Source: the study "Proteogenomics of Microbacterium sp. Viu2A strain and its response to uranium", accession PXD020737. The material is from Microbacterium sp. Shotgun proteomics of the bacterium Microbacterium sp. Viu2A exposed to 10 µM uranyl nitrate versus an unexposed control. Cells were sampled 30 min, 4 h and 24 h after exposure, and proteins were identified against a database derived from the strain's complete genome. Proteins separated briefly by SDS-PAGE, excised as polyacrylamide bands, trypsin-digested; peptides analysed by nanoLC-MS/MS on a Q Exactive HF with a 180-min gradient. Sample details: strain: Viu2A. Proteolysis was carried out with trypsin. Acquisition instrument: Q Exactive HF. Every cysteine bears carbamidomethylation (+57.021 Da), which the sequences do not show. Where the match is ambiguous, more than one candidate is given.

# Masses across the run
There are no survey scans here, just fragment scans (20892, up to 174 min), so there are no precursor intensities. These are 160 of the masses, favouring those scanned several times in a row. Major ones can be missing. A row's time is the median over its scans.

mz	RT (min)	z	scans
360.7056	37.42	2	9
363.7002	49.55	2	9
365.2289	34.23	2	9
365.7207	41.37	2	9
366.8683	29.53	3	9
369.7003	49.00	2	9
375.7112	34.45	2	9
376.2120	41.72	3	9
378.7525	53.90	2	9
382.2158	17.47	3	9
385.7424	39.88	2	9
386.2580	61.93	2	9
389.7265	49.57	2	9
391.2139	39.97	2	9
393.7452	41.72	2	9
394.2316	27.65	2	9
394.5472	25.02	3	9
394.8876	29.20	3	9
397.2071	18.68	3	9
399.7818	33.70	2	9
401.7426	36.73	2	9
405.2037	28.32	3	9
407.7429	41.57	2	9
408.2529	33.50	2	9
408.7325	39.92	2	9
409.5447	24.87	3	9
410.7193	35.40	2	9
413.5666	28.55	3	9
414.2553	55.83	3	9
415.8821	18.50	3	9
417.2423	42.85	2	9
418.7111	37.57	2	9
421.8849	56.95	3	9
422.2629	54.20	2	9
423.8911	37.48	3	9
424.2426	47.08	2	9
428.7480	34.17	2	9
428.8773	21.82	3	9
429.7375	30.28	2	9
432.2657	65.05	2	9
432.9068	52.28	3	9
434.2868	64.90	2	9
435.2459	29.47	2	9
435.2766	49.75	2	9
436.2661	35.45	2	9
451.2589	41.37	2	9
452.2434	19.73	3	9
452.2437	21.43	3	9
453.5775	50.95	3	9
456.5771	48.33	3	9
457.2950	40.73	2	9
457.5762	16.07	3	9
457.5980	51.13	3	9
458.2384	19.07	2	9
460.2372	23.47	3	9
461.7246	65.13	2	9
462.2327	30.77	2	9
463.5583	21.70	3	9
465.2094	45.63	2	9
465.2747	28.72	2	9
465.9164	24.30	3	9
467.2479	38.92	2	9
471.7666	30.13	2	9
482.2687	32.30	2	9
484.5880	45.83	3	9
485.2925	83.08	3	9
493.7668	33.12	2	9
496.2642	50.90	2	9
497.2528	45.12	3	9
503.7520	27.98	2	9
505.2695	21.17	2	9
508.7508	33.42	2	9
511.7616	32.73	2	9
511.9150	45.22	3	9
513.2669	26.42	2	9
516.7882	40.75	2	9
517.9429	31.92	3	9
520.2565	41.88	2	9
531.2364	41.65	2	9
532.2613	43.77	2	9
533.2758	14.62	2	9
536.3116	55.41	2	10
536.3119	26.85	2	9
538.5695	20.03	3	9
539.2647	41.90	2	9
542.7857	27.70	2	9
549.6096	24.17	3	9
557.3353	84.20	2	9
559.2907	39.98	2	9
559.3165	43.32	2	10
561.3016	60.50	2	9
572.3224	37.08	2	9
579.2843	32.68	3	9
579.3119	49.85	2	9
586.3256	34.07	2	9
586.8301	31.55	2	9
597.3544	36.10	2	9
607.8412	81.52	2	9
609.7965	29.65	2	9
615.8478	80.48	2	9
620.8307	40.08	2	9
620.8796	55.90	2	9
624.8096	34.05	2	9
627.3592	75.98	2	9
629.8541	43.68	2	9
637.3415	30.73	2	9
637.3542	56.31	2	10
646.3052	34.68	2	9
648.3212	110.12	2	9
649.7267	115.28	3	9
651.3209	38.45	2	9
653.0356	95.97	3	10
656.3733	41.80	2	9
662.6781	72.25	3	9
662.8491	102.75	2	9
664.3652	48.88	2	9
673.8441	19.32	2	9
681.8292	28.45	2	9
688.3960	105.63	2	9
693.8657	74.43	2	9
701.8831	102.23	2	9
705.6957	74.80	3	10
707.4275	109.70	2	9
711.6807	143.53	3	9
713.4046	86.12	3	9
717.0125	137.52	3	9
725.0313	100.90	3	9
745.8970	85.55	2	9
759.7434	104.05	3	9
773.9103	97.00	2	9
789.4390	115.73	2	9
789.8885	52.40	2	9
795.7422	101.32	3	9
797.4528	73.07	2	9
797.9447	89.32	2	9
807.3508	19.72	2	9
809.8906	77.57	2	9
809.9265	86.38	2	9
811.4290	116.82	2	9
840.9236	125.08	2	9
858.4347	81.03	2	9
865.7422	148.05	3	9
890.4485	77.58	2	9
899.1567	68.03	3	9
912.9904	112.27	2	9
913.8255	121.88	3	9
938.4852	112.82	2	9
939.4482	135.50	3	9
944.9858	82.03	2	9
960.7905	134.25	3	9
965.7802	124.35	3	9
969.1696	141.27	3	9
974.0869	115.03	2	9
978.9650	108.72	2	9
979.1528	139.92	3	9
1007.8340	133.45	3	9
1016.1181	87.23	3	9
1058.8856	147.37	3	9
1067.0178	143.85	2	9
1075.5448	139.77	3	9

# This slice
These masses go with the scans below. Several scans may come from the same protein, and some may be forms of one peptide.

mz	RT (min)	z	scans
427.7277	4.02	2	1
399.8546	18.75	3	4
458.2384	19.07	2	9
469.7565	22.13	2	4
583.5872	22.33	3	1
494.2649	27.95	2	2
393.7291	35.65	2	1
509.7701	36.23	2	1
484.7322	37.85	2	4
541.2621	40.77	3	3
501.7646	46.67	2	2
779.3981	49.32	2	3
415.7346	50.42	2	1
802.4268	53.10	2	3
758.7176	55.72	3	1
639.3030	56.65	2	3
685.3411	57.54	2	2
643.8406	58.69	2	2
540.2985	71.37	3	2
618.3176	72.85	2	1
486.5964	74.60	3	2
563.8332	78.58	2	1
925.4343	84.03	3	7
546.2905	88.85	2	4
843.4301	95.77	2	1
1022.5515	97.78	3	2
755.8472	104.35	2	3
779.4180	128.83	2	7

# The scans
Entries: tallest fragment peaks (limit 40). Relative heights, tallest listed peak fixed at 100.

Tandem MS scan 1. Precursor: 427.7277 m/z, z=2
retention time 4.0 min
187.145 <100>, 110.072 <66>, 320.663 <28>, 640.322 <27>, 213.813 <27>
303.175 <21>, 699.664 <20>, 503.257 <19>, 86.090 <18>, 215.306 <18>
Assigned peaks: 303.18: y2+ | 503.26: y4+ | 640.32: y5+ | 320.66: y5++ | 187.15: a2+ | 110.07: imm H
Hits:
1. TIHAEQR | 98%

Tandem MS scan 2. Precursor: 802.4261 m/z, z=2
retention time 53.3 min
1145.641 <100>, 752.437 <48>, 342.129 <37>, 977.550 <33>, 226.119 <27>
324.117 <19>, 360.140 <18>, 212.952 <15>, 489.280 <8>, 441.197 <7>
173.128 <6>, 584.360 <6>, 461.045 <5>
Assigned peaks: 752.44: y8+ | 977.55: y10+ | 489.28: y10++ | 1145.64: y12+ | 360.14: b3+ | 342.13: b3-H2O+ | 441.20: b4-H2O+ | 226.12: int. PQ
Hits:
1. EETVPAPQPAPAGLAR | 90%

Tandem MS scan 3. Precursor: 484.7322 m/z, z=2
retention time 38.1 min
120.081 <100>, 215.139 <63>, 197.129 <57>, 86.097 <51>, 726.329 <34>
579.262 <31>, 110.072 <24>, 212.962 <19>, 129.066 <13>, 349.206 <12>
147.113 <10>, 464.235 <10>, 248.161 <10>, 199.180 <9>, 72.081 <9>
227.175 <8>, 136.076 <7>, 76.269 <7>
Assigned peaks: 147.11: y1+ | 248.16: y2+ | 349.21: y3+ | 464.24: y4+ | 579.26: y5+ | 726.33: y6+ | 215.14: a2+ | 86.10: imm L/I | 120.08: imm F
Hits:
1. EIFDDTTK | 99%

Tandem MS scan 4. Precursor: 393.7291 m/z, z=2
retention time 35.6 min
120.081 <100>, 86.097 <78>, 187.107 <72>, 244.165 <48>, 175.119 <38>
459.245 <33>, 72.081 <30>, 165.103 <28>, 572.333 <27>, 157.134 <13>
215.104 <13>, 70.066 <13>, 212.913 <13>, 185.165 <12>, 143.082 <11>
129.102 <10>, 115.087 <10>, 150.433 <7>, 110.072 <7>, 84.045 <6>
Assigned peaks: none made
Hits: none found

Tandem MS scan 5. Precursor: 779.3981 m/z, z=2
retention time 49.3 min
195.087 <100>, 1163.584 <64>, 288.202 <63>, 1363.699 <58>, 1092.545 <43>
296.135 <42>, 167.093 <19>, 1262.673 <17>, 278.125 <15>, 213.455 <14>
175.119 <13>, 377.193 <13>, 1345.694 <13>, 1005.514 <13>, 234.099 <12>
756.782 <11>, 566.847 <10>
Assigned peaks: 175.12: y1+ | 288.20: y2+ | 1005.51: y9+ | 1092.55: y10+ | 1163.58: y11+ | 1363.70: y13+ | 195.09: b2+ | 296.14: b3+ | 1345.69: y13-H2O+ | 278.13: b3-H2O+ | 377.19: b4-H2O+ | 167.09: a2+
Hits:
1. GHTVASASTLETDLR | 99%

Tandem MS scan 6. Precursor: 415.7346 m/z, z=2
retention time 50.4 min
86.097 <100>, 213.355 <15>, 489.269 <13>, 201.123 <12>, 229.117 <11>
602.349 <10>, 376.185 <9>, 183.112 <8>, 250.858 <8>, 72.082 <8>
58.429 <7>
Assigned peaks: 376.19: y3+ | 489.27: y4+ | 602.35: y5+ | 229.12: b2+ | 201.12: a2+ | 86.10: imm L/I
Hits:
1. LDILNDK | 98%

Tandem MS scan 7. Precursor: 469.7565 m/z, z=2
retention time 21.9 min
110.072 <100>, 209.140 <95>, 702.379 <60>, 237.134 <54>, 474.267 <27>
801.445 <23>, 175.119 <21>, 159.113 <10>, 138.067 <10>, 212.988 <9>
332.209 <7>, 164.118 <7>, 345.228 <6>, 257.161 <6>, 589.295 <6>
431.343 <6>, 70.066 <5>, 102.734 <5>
Assigned peaks: 175.12: y1+ | 345.23: y3+ | 474.27: y4+ | 589.30: y5+ | 702.38: y6+ | 801.45: y7+ | 237.13: b2+ | 257.16: y2-NH3+ | 332.21: b3-H2O+ | 209.14: a2+ | 110.07: imm H
Hits:
1. HVIDEAVR | 99%

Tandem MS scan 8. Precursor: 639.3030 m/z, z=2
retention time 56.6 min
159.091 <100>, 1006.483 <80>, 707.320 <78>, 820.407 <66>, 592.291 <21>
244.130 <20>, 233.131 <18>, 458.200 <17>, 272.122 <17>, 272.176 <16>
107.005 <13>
Assigned peaks: 592.29: y5+ | 707.32: y6+ | 820.41: y7+ | 1006.48: y8+ | 272.12: b3+ | 458.20: b4+ | 244.13: a3+ | 159.09: imm W
Hits:
1. DGVWIDSQTEK | 90%

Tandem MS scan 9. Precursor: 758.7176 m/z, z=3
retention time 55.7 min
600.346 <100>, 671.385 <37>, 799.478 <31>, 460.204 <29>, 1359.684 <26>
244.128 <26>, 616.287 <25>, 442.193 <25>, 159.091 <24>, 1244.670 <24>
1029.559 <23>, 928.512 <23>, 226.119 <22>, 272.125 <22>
Assigned peaks: 600.35: y5+ | 671.39: y6+ | 799.48: y7+ | 928.51: y8+ | 1029.56: y9+ | 1244.67: y11+ | 1359.68: y12+ | 460.20: b4+ | 616.29: b6+ | 442.19: b4-H2O+ | 244.13: int. DK | 272.13: int. DGV | 159.09: imm W
Hits:
1. TDKDGVWIDSQTEKAPNLTR | 90%

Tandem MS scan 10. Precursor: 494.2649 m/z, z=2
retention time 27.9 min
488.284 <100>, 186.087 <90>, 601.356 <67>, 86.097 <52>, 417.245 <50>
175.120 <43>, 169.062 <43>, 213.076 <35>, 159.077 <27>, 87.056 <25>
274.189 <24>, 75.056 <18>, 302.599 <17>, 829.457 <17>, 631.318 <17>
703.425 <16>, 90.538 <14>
Assigned peaks: 175.12: y1+ | 417.25: y3+ | 488.28: y4+ | 829.46: y7+ | 159.08: b2+ | 86.10: imm L/I | 87.06: imm N
Hits:
1. ASNNLAIER | 99%

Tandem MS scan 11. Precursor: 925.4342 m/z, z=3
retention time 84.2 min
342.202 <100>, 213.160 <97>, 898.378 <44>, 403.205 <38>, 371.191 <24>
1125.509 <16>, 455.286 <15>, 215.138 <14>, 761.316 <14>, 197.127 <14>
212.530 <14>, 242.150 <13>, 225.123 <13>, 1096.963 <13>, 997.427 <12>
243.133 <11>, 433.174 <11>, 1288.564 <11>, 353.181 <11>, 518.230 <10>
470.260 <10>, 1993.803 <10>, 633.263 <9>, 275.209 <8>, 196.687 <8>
Assigned peaks: 403.21: y3+ | 518.23: y4+ | 633.26: y5+ | 761.32: y6+ | 898.38: y7+ | 1125.51: y9+ | 1288.56: y10+ | 997.43: y16++ | 213.16: b2+ | 342.20: b3+ | 455.29: b4+ | 215.14: int. IE-CO | 225.12: int. IE-H2O | 242.15: int. LQ | 243.13: int. IE | 353.18: int. ELQ-H2O | 371.19: int. ELQ | 433.17: int. PYGD
Hits:
1. VIELQPTPYGDCLYNLHQDDNNR | 99%

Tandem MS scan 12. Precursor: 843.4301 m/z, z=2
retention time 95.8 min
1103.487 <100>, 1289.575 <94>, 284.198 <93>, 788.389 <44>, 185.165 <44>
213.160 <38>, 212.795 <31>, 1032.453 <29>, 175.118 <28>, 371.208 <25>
Assigned peaks: 175.12: y1+ | 788.39: y7+ | 1032.45: y9+ | 1103.49: y10+ | 1289.58: y11+ | 213.16: b2+ | 284.20: b3+ | 185.17: a2+ | 371.21: int. ALW
Hits:
1. IVALWAEDAAELNDR | 99%

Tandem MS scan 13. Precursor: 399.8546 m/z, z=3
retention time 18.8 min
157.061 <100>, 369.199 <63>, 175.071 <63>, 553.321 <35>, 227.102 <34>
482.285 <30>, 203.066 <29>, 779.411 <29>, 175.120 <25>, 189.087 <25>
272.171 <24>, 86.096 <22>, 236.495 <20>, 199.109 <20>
Assigned peaks: 175.12: y1+ | 369.20: y3+ | 482.29: y4+ | 553.32: y5+ | 779.41: y7+ | 203.07: b2+ | 175.07: a2+ | 199.11: int. TP | 227.10: int. PE | 86.10: imm L/I
Hits:
1. SDDTPEAIGHR | 99%

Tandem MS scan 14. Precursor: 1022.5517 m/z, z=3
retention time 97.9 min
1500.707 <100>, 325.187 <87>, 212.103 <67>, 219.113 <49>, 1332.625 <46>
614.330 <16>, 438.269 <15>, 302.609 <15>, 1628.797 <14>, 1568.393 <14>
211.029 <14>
Assigned peaks: 1500.71: y14+ | 1628.80: y15+ | 219.11: b2+ | 614.33: b6+ | 212.10: int. PN | 325.19: int. PNL | 438.27: int. PNLI
Hits:
1. FAAPNLIVGNTILLKPAPQCPESSSAIEK | 60%

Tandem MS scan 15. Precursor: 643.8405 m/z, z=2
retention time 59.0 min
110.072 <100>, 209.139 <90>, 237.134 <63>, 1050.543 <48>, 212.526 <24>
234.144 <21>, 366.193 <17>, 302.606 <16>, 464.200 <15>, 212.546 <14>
Assigned peaks: 234.14: y2+ | 464.20: y4+ | 1050.54: y9+ | 237.13: b2+ | 366.19: b3-H2O+ | 209.14: a2+ | 110.07: imm H
Hits:
1. HVFVQLVDDSK | 90%

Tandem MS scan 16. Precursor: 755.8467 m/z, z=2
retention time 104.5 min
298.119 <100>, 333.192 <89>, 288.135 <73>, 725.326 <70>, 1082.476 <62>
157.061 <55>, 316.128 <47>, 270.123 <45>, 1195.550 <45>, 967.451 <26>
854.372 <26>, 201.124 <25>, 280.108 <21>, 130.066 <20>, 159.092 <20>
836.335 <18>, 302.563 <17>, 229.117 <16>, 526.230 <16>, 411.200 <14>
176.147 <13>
Assigned peaks: 333.19: y2+ | 725.33: y5+ | 854.37: y6+ | 967.45: y7+ | 1082.48: y8+ | 1195.55: y9+ | 316.13: b2+ | 298.12: b2-H2O+ | 411.20: b3-H2O+ | 526.23: b4-H2O+ | 288.14: a2+ | 201.12: int. LD-CO | 229.12: int. LD | 159.09: imm W
Hits:
1. EWLDIEYNDWK | 99%

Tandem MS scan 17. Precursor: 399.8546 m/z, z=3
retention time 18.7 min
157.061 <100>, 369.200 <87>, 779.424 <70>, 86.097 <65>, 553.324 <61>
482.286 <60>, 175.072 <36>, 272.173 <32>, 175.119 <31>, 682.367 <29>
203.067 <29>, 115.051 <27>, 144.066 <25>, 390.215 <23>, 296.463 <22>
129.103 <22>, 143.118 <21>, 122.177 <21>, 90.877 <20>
The same precursor as scan 13 and at about the same time. Shared peaks include scan 13's b2+, y1+, y3+, y4+, y5+ and y7+.
Assigned peaks: 175.12: y1+ | 369.20: y3+ | 482.29: y4+ | 553.32: y5+ | 682.37: y6+ | 779.42: y7+ | 390.22: y7++ | 203.07: b2+ | 175.07: a2+ | 86.10: imm L/I
Hits:
1. SDDTPEAIGHR | 99%

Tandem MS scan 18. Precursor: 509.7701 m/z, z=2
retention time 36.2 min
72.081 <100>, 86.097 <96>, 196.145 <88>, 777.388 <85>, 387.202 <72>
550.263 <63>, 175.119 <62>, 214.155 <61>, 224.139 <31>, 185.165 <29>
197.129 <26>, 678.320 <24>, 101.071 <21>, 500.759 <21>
Assigned peaks: 175.12: y1+ | 387.20: y3+ | 550.26: y4+ | 678.32: y5+ | 777.39: y6+ | 224.14: b2-H2O+ | 101.07: a1+ | 214.16: a2+ | 500.76: p-H2O++ | 72.08: imm V | 86.10: imm L/I
Hits:
1. QIVQYPDR | 99%

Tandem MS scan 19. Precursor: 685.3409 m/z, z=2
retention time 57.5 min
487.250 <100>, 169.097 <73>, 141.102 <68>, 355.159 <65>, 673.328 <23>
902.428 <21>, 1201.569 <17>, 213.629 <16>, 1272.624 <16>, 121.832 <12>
Assigned peaks: 487.25: y4+ | 673.33: y5+ | 902.43: y7+ | 1201.57: y10+ | 1272.62: y11+ | 169.10: b2+ | 355.16: b4+ | 141.10: a2+
Hits:
1. PAADITQWPNEK | 99%

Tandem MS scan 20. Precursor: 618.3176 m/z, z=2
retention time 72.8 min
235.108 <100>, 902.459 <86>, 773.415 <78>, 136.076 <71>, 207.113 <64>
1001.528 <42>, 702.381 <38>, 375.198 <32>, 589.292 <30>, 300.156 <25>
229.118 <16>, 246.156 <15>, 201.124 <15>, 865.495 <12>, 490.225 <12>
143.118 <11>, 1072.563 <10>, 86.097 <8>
Assigned peaks: 246.16: y2+ | 375.20: y3+ | 490.23: y4+ | 589.29: y5+ | 702.38: y6+ | 773.42: y7+ | 902.46: y8+ | 1001.53: y9+ | 1072.56: y10+ | 235.11: b2+ | 207.11: a2+ | 201.12: int. VE-CO | 229.12: int. VE | 300.16: int. AVE | 86.10: imm L/I | 136.08: imm Y
Hits:
1. YAVEALVDEAR | 99%

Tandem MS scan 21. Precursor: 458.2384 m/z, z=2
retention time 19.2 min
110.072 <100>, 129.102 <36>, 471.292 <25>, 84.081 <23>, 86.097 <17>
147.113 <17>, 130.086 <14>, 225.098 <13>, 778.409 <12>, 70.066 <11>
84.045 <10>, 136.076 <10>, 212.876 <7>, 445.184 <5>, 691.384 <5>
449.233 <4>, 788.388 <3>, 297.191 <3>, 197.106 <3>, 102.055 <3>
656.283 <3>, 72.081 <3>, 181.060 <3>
Assigned peaks: 147.11: y1+ | 471.29: y5+ | 691.38: y7+ | 778.41: y8+ | 225.10: b2+ | 445.18: b4+ | 656.28: b7+ | 129.10: y1-H2O+ | 130.09: y1-NH3+ | 197.11: a2+ | 449.23: p-H2O++ | 70.07: imm P | 84.08: imm K-NH3 | 86.10: imm L/I | 110.07: imm H | 136.08: imm Y
Hits:
1. HSGYPGGLK | 99%

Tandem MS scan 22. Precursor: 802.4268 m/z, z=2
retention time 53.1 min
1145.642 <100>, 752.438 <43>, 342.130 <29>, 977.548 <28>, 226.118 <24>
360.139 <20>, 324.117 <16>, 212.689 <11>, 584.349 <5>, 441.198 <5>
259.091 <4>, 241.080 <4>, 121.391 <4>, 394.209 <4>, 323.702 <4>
The same precursor as scan 2 and at about the same time. Shared peaks include that scan's b3+, y8+, y10+ and y12+.
Assigned peaks: 584.35: y6+ | 752.44: y8+ | 977.55: y10+ | 1145.64: y12+ | 259.09: b2+ | 360.14: b3+ | 241.08: b2-H2O+ | 342.13: b3-H2O+ | 441.20: b4-H2O+ | 226.12: int. PQ | 394.21: int. PAPQ
Hits:
1. EETVPAPQPAPAGLAR | 90%

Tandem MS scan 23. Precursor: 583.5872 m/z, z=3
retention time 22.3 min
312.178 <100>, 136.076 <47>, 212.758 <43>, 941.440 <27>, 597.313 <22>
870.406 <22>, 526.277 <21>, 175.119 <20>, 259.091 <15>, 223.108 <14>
Assigned peaks: 175.12: y1+ | 312.18: y2+ | 526.28: y4+ | 597.31: y5+ | 870.41: y8+ | 941.44: y9+ | 259.09: b2+ | 136.08: imm Y
Hits:
1. EEANNSYAGDTAVDHR | 90%

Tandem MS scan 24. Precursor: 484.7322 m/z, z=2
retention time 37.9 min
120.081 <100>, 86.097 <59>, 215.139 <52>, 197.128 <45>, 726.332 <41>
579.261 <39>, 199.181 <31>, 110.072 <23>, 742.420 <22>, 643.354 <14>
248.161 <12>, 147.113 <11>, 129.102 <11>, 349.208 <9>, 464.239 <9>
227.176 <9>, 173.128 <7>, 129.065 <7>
Same precursor as scan 3 and at about the same time. Shared peaks include scan 3's y1+, y2+, y3+, y4+, y5+ and y6+.
Assigned peaks: 147.11: y1+ | 248.16: y2+ | 349.21: y3+ | 464.24: y4+ | 579.26: y5+ | 726.33: y6+ | 129.10: y1-H2O+ | 215.14: a2+ | 86.10: imm L/I | 120.08: imm F
Hits:
1. EIFDDTTK | 99%

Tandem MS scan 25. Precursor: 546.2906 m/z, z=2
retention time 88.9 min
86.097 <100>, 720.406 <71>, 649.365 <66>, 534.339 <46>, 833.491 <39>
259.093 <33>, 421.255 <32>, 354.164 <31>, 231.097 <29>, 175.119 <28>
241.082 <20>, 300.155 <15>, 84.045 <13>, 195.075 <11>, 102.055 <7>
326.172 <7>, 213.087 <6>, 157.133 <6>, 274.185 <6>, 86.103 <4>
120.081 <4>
Assigned peaks: 175.12: y1+ | 274.19: y2+ | 421.26: y3+ | 534.34: y4+ | 649.37: y5+ | 720.41: y6+ | 833.49: y7+ | 259.09: b2+ | 241.08: b2-H2O+ | 354.16: b3-H2O+ | 102.06: a1+ | 231.10: a2+ | 300.16: int. LAD | 84.05: imm E-H2O | 86.10: imm L/I | 120.08: imm F
Hits:
1. EELADIFVR | 99%

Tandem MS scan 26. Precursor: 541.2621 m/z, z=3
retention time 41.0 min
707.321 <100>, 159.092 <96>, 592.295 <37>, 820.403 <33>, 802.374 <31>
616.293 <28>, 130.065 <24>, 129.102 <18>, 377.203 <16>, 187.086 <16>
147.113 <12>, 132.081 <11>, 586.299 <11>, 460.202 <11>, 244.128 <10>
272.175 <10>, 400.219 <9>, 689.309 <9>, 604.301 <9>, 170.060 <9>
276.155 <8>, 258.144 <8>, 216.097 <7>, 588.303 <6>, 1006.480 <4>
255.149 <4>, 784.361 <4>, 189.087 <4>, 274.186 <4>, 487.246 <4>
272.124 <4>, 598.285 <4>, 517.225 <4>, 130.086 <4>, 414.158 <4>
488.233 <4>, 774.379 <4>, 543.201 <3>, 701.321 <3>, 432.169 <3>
Compared with scan 8, the neutral mass is about 344.17 Da heavier. The peaks in common include that scan's y5+, y6+, y7+ and y8+. Shifted by that mass: scan 8's b3+ to 616.29 (b6+ here), b4+ to 802.37 (b7+ here).
Assigned peaks: 147.11: y1+ | 276.16: y2+ | 377.20: y3+ | 592.30: y5+ | 707.32: y6+ | 820.40: y7+ | 1006.48: y8+ | 460.20: b4+ | 517.23: b5+ | 616.29: b6+ | 802.37: b7+ | 129.10: y1-H2O+ | 130.09: y1-NH3+ | 258.14: y2-H2O+ | 487.25: y4-H2O+ | 488.23: y4-NH3+ | 244.13: y4-H2O++ | 689.31: y6-H2O+ | 598.29: b6-H2O+ | 784.36: b7-H2O+ | 189.09: a2+ | 588.30: a6+ | 774.38: a7+ | 216.10: int. SQ | 272.12: int. DGV | 400.22: int. KDGV | 432.17: int. DSQT | 159.09: imm W
Hits:
1. TDKDGVWIDSQTEK | 99%

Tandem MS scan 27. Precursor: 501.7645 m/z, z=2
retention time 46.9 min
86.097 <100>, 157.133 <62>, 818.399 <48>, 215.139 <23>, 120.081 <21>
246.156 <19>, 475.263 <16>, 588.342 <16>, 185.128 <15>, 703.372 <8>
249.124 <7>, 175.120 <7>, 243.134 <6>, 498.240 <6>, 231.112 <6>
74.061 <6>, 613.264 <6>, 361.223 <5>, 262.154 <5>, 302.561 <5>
Assigned peaks: 175.12: y1+ | 262.15: y2+ | 361.22: y3+ | 475.26: y4+ | 588.34: y5+ | 703.37: y6+ | 818.40: y7+ | 185.13: b2+ | 157.13: a2+ | 86.10: imm L/I
Hits:
1. ALDDLNVSR | 99%

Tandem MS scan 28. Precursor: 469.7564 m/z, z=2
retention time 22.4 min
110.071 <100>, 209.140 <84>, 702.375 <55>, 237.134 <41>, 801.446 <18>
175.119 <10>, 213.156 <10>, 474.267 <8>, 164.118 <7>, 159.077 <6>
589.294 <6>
Same precursor as scan 7. The peaks in common include that scan's b2+, y1+, y4+, y5+, y6+ and y7+.
Assigned peaks: 175.12: y1+ | 474.27: y4+ | 589.29: y5+ | 702.38: y6+ | 801.45: y7+ | 237.13: b2+ | 209.14: a2+ | 110.07: imm H
Hits:
1. HVIDEAVR | 99%

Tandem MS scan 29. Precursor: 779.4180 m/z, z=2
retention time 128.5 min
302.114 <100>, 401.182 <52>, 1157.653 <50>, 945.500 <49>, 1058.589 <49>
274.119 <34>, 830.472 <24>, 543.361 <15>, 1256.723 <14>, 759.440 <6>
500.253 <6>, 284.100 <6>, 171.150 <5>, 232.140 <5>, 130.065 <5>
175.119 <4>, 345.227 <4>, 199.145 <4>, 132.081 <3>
Assigned peaks: 175.12: y1+ | 232.14: y2+ | 345.23: y3+ | 543.36: y5+ | 759.44: y7+ | 830.47: y8+ | 945.50: y9+ | 1058.59: y10+ | 1157.65: y11+ | 1256.72: y12+ | 302.11: b2+ | 401.18: b3+ | 500.25: b4+ | 284.10: b2-H2O+ | 274.12: a2+ | 171.15: int. VV-CO | 199.15: int. VV
Hits:
1. DWVVIDATDVVLGR | 99%

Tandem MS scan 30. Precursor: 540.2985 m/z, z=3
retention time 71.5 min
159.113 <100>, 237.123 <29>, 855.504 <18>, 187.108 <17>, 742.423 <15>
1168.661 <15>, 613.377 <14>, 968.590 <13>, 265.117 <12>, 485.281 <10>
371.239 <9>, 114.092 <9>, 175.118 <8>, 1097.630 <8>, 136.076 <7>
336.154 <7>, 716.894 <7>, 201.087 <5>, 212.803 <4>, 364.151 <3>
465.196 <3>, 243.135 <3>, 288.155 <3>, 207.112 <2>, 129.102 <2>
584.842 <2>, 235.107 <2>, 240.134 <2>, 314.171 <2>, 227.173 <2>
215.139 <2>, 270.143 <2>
Assigned peaks: 175.12: y1+ | 371.24: y3+ | 485.28: y4+ | 613.38: y5+ | 742.42: y6+ | 855.50: y7+ | 968.59: y8+ | 1097.63: y9+ | 1168.66: y10+ | 584.84: y10++ | 716.89: y12++ | 187.11: b2+ | 288.16: b3+ | 270.14: b3-H2O+ | 159.11: a2+ | 201.09: int. AE | 207.11: int. YA-CO | 215.14: int. EL-CO | 235.11: int. YA | 237.12: int. TY-CO | 243.14: int. EL | 265.12: int. TY | 314.17: int. AEL | 336.15: int. TYA | 364.15: int. YAE | 465.20: int. TYAE | 136.08: imm Y
Hits:
1. SVTYAELLEKNPVR | 99%

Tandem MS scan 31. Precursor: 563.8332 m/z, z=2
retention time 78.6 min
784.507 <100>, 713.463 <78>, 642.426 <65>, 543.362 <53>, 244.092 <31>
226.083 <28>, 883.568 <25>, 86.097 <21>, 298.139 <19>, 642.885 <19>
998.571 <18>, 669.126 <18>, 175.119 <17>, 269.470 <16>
Assigned peaks: 175.12: y1+ | 543.36: y5+ | 642.43: y6+ | 713.46: y7+ | 784.51: y8+ | 883.57: y9+ | 244.09: b2+ | 226.08: b2-H2O+ | 86.10: imm L/I
Hits:
1. QDVAAVALALR | 99%

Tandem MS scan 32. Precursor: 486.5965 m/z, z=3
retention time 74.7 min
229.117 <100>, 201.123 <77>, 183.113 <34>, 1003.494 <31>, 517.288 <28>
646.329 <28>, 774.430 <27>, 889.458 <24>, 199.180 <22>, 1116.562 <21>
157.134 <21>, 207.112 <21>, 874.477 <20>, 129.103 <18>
Assigned peaks: 517.29: y4+ | 646.33: y5+ | 774.43: y6+ | 889.46: y7+ | 1003.49: y8+ | 229.12: b2+ | 201.12: a2+
Hits:
1. LDILNDKEGVWR | 99%

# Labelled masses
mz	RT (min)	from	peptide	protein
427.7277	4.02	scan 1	TIHAEQR	UPF0336 protein F6W70_03100 (A0AAD3X3A7)
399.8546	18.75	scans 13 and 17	SDDTPEAIGHR	adk
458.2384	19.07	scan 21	HSGYPGGLK	rplM
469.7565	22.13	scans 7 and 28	HVIDEAVR	Universal stress protein (A0ACD4B7J3)
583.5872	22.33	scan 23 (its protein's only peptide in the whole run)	EEANNSYAGDTAVDHR	Mandelate racemase/muconate lactonizing enzyme family protein (A0ACD4B9G3) (rests on one peptide)
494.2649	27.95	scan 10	ASNNLAIER	nrdE
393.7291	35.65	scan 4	unlabelled	-
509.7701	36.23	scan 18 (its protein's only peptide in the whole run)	QIVQYPDR	pheA (rests on one peptide)
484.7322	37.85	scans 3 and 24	EIFDDTTK	Succinate dehydrogenase iron-sulfur subunit (A0ACD4B9V7)
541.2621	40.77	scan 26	TDKDGVWIDSQTEK	Uncharacterized protein (A0A4Y4B7N7)
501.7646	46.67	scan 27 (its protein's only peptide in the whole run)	ALDDLNVSR	FMN-binding protein (A0AAJ5VD91) (rests on one peptide)
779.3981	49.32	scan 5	GHTVASASTLETDLR	rplR
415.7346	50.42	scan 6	LDILNDK	Succinate dehydrogenase iron-sulfur subunit (A0ACD4B9V7)
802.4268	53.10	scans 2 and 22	EETVPAPQPAPAGLAR	Dihydrolipoamide acetyltransferase component of pyruvate dehydrogenase complex (A0A4Y4B106)
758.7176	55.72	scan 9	TDKDGVWIDSQTEKAPNLTR	Uncharacterized protein (A0A4Y4B7N7)
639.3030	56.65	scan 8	DGVWIDSQTEK	Uncharacterized protein (A0A4Y4B7N7)
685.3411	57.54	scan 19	PAADITQWPNEK	tig
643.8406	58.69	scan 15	HVFVQLVDDSK	rplR
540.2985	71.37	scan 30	SVTYAELLEKNPVR	rplM
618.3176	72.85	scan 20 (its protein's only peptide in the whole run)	YAVEALVDEAR	N-acetyltransferase (A0A4Y4B3V7) (rests on one peptide)
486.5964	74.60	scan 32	LDILNDKEGVWR	Succinate dehydrogenase iron-sulfur subunit (A0ACD4B9V7)
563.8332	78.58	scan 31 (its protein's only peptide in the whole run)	QDVAAVALALR	Dehydrogenase (A0ACD4B4B5) (rests on one peptide)
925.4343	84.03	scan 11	VIELQPTPYGDCLYNLHQDDNNR	Uncharacterized protein (A0A4Y4B7N7)
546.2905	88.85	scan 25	EELADIFVR	Succinate-semialdehyde dehydrogenase (A0A4Y4B152)
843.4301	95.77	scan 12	IVALWAEDAAELNDR	SDR family oxidoreductase (A0AAD3X320)
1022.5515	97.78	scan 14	FAAPNLIVGNTILLKPAPQCPESSSAIEK (uncertain)	Succinate-semialdehyde dehydrogenase (A0A4Y4B152), if the peptide is right
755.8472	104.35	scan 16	EWLDIEYNDWK	Uncharacterized protein (A0A4Y4B7N7)
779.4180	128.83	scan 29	DWVVIDATDVVLGR	rplM

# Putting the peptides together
- Scans 3, 6, 24 and 32: 3 peptides of Succinate dehydrogenase iron-sulfur subunit (NMQ05_06185, A0ACD4B9V7, Microbacterium maritypicum). These scans cover residues 159-166 and 211-222 of its 255 residues.
- Scans 5 and 15: 2 peptides of 50S ribosomal protein L18 (rplR, A0ACD4B450, Microbacterium maritypicum). These scans cover residues 38-63 of its 119 residues.
- Scans 8, 9, 11, 16 and 26: 5 peptides of Uncharacterized protein (F6W70_09220, A0A4Y4B7N7, Microbacterium maritypicum). These scans cover residues 28-38, 68-87 and 101-123 of its 257 residues.
- Scans 21, 29 and 30: 3 peptides of 50S ribosomal protein L13 (rplM, A0ACD4B998, Microbacterium maritypicum). These scans cover residues 15-28 and 78-100 of its 148 residues.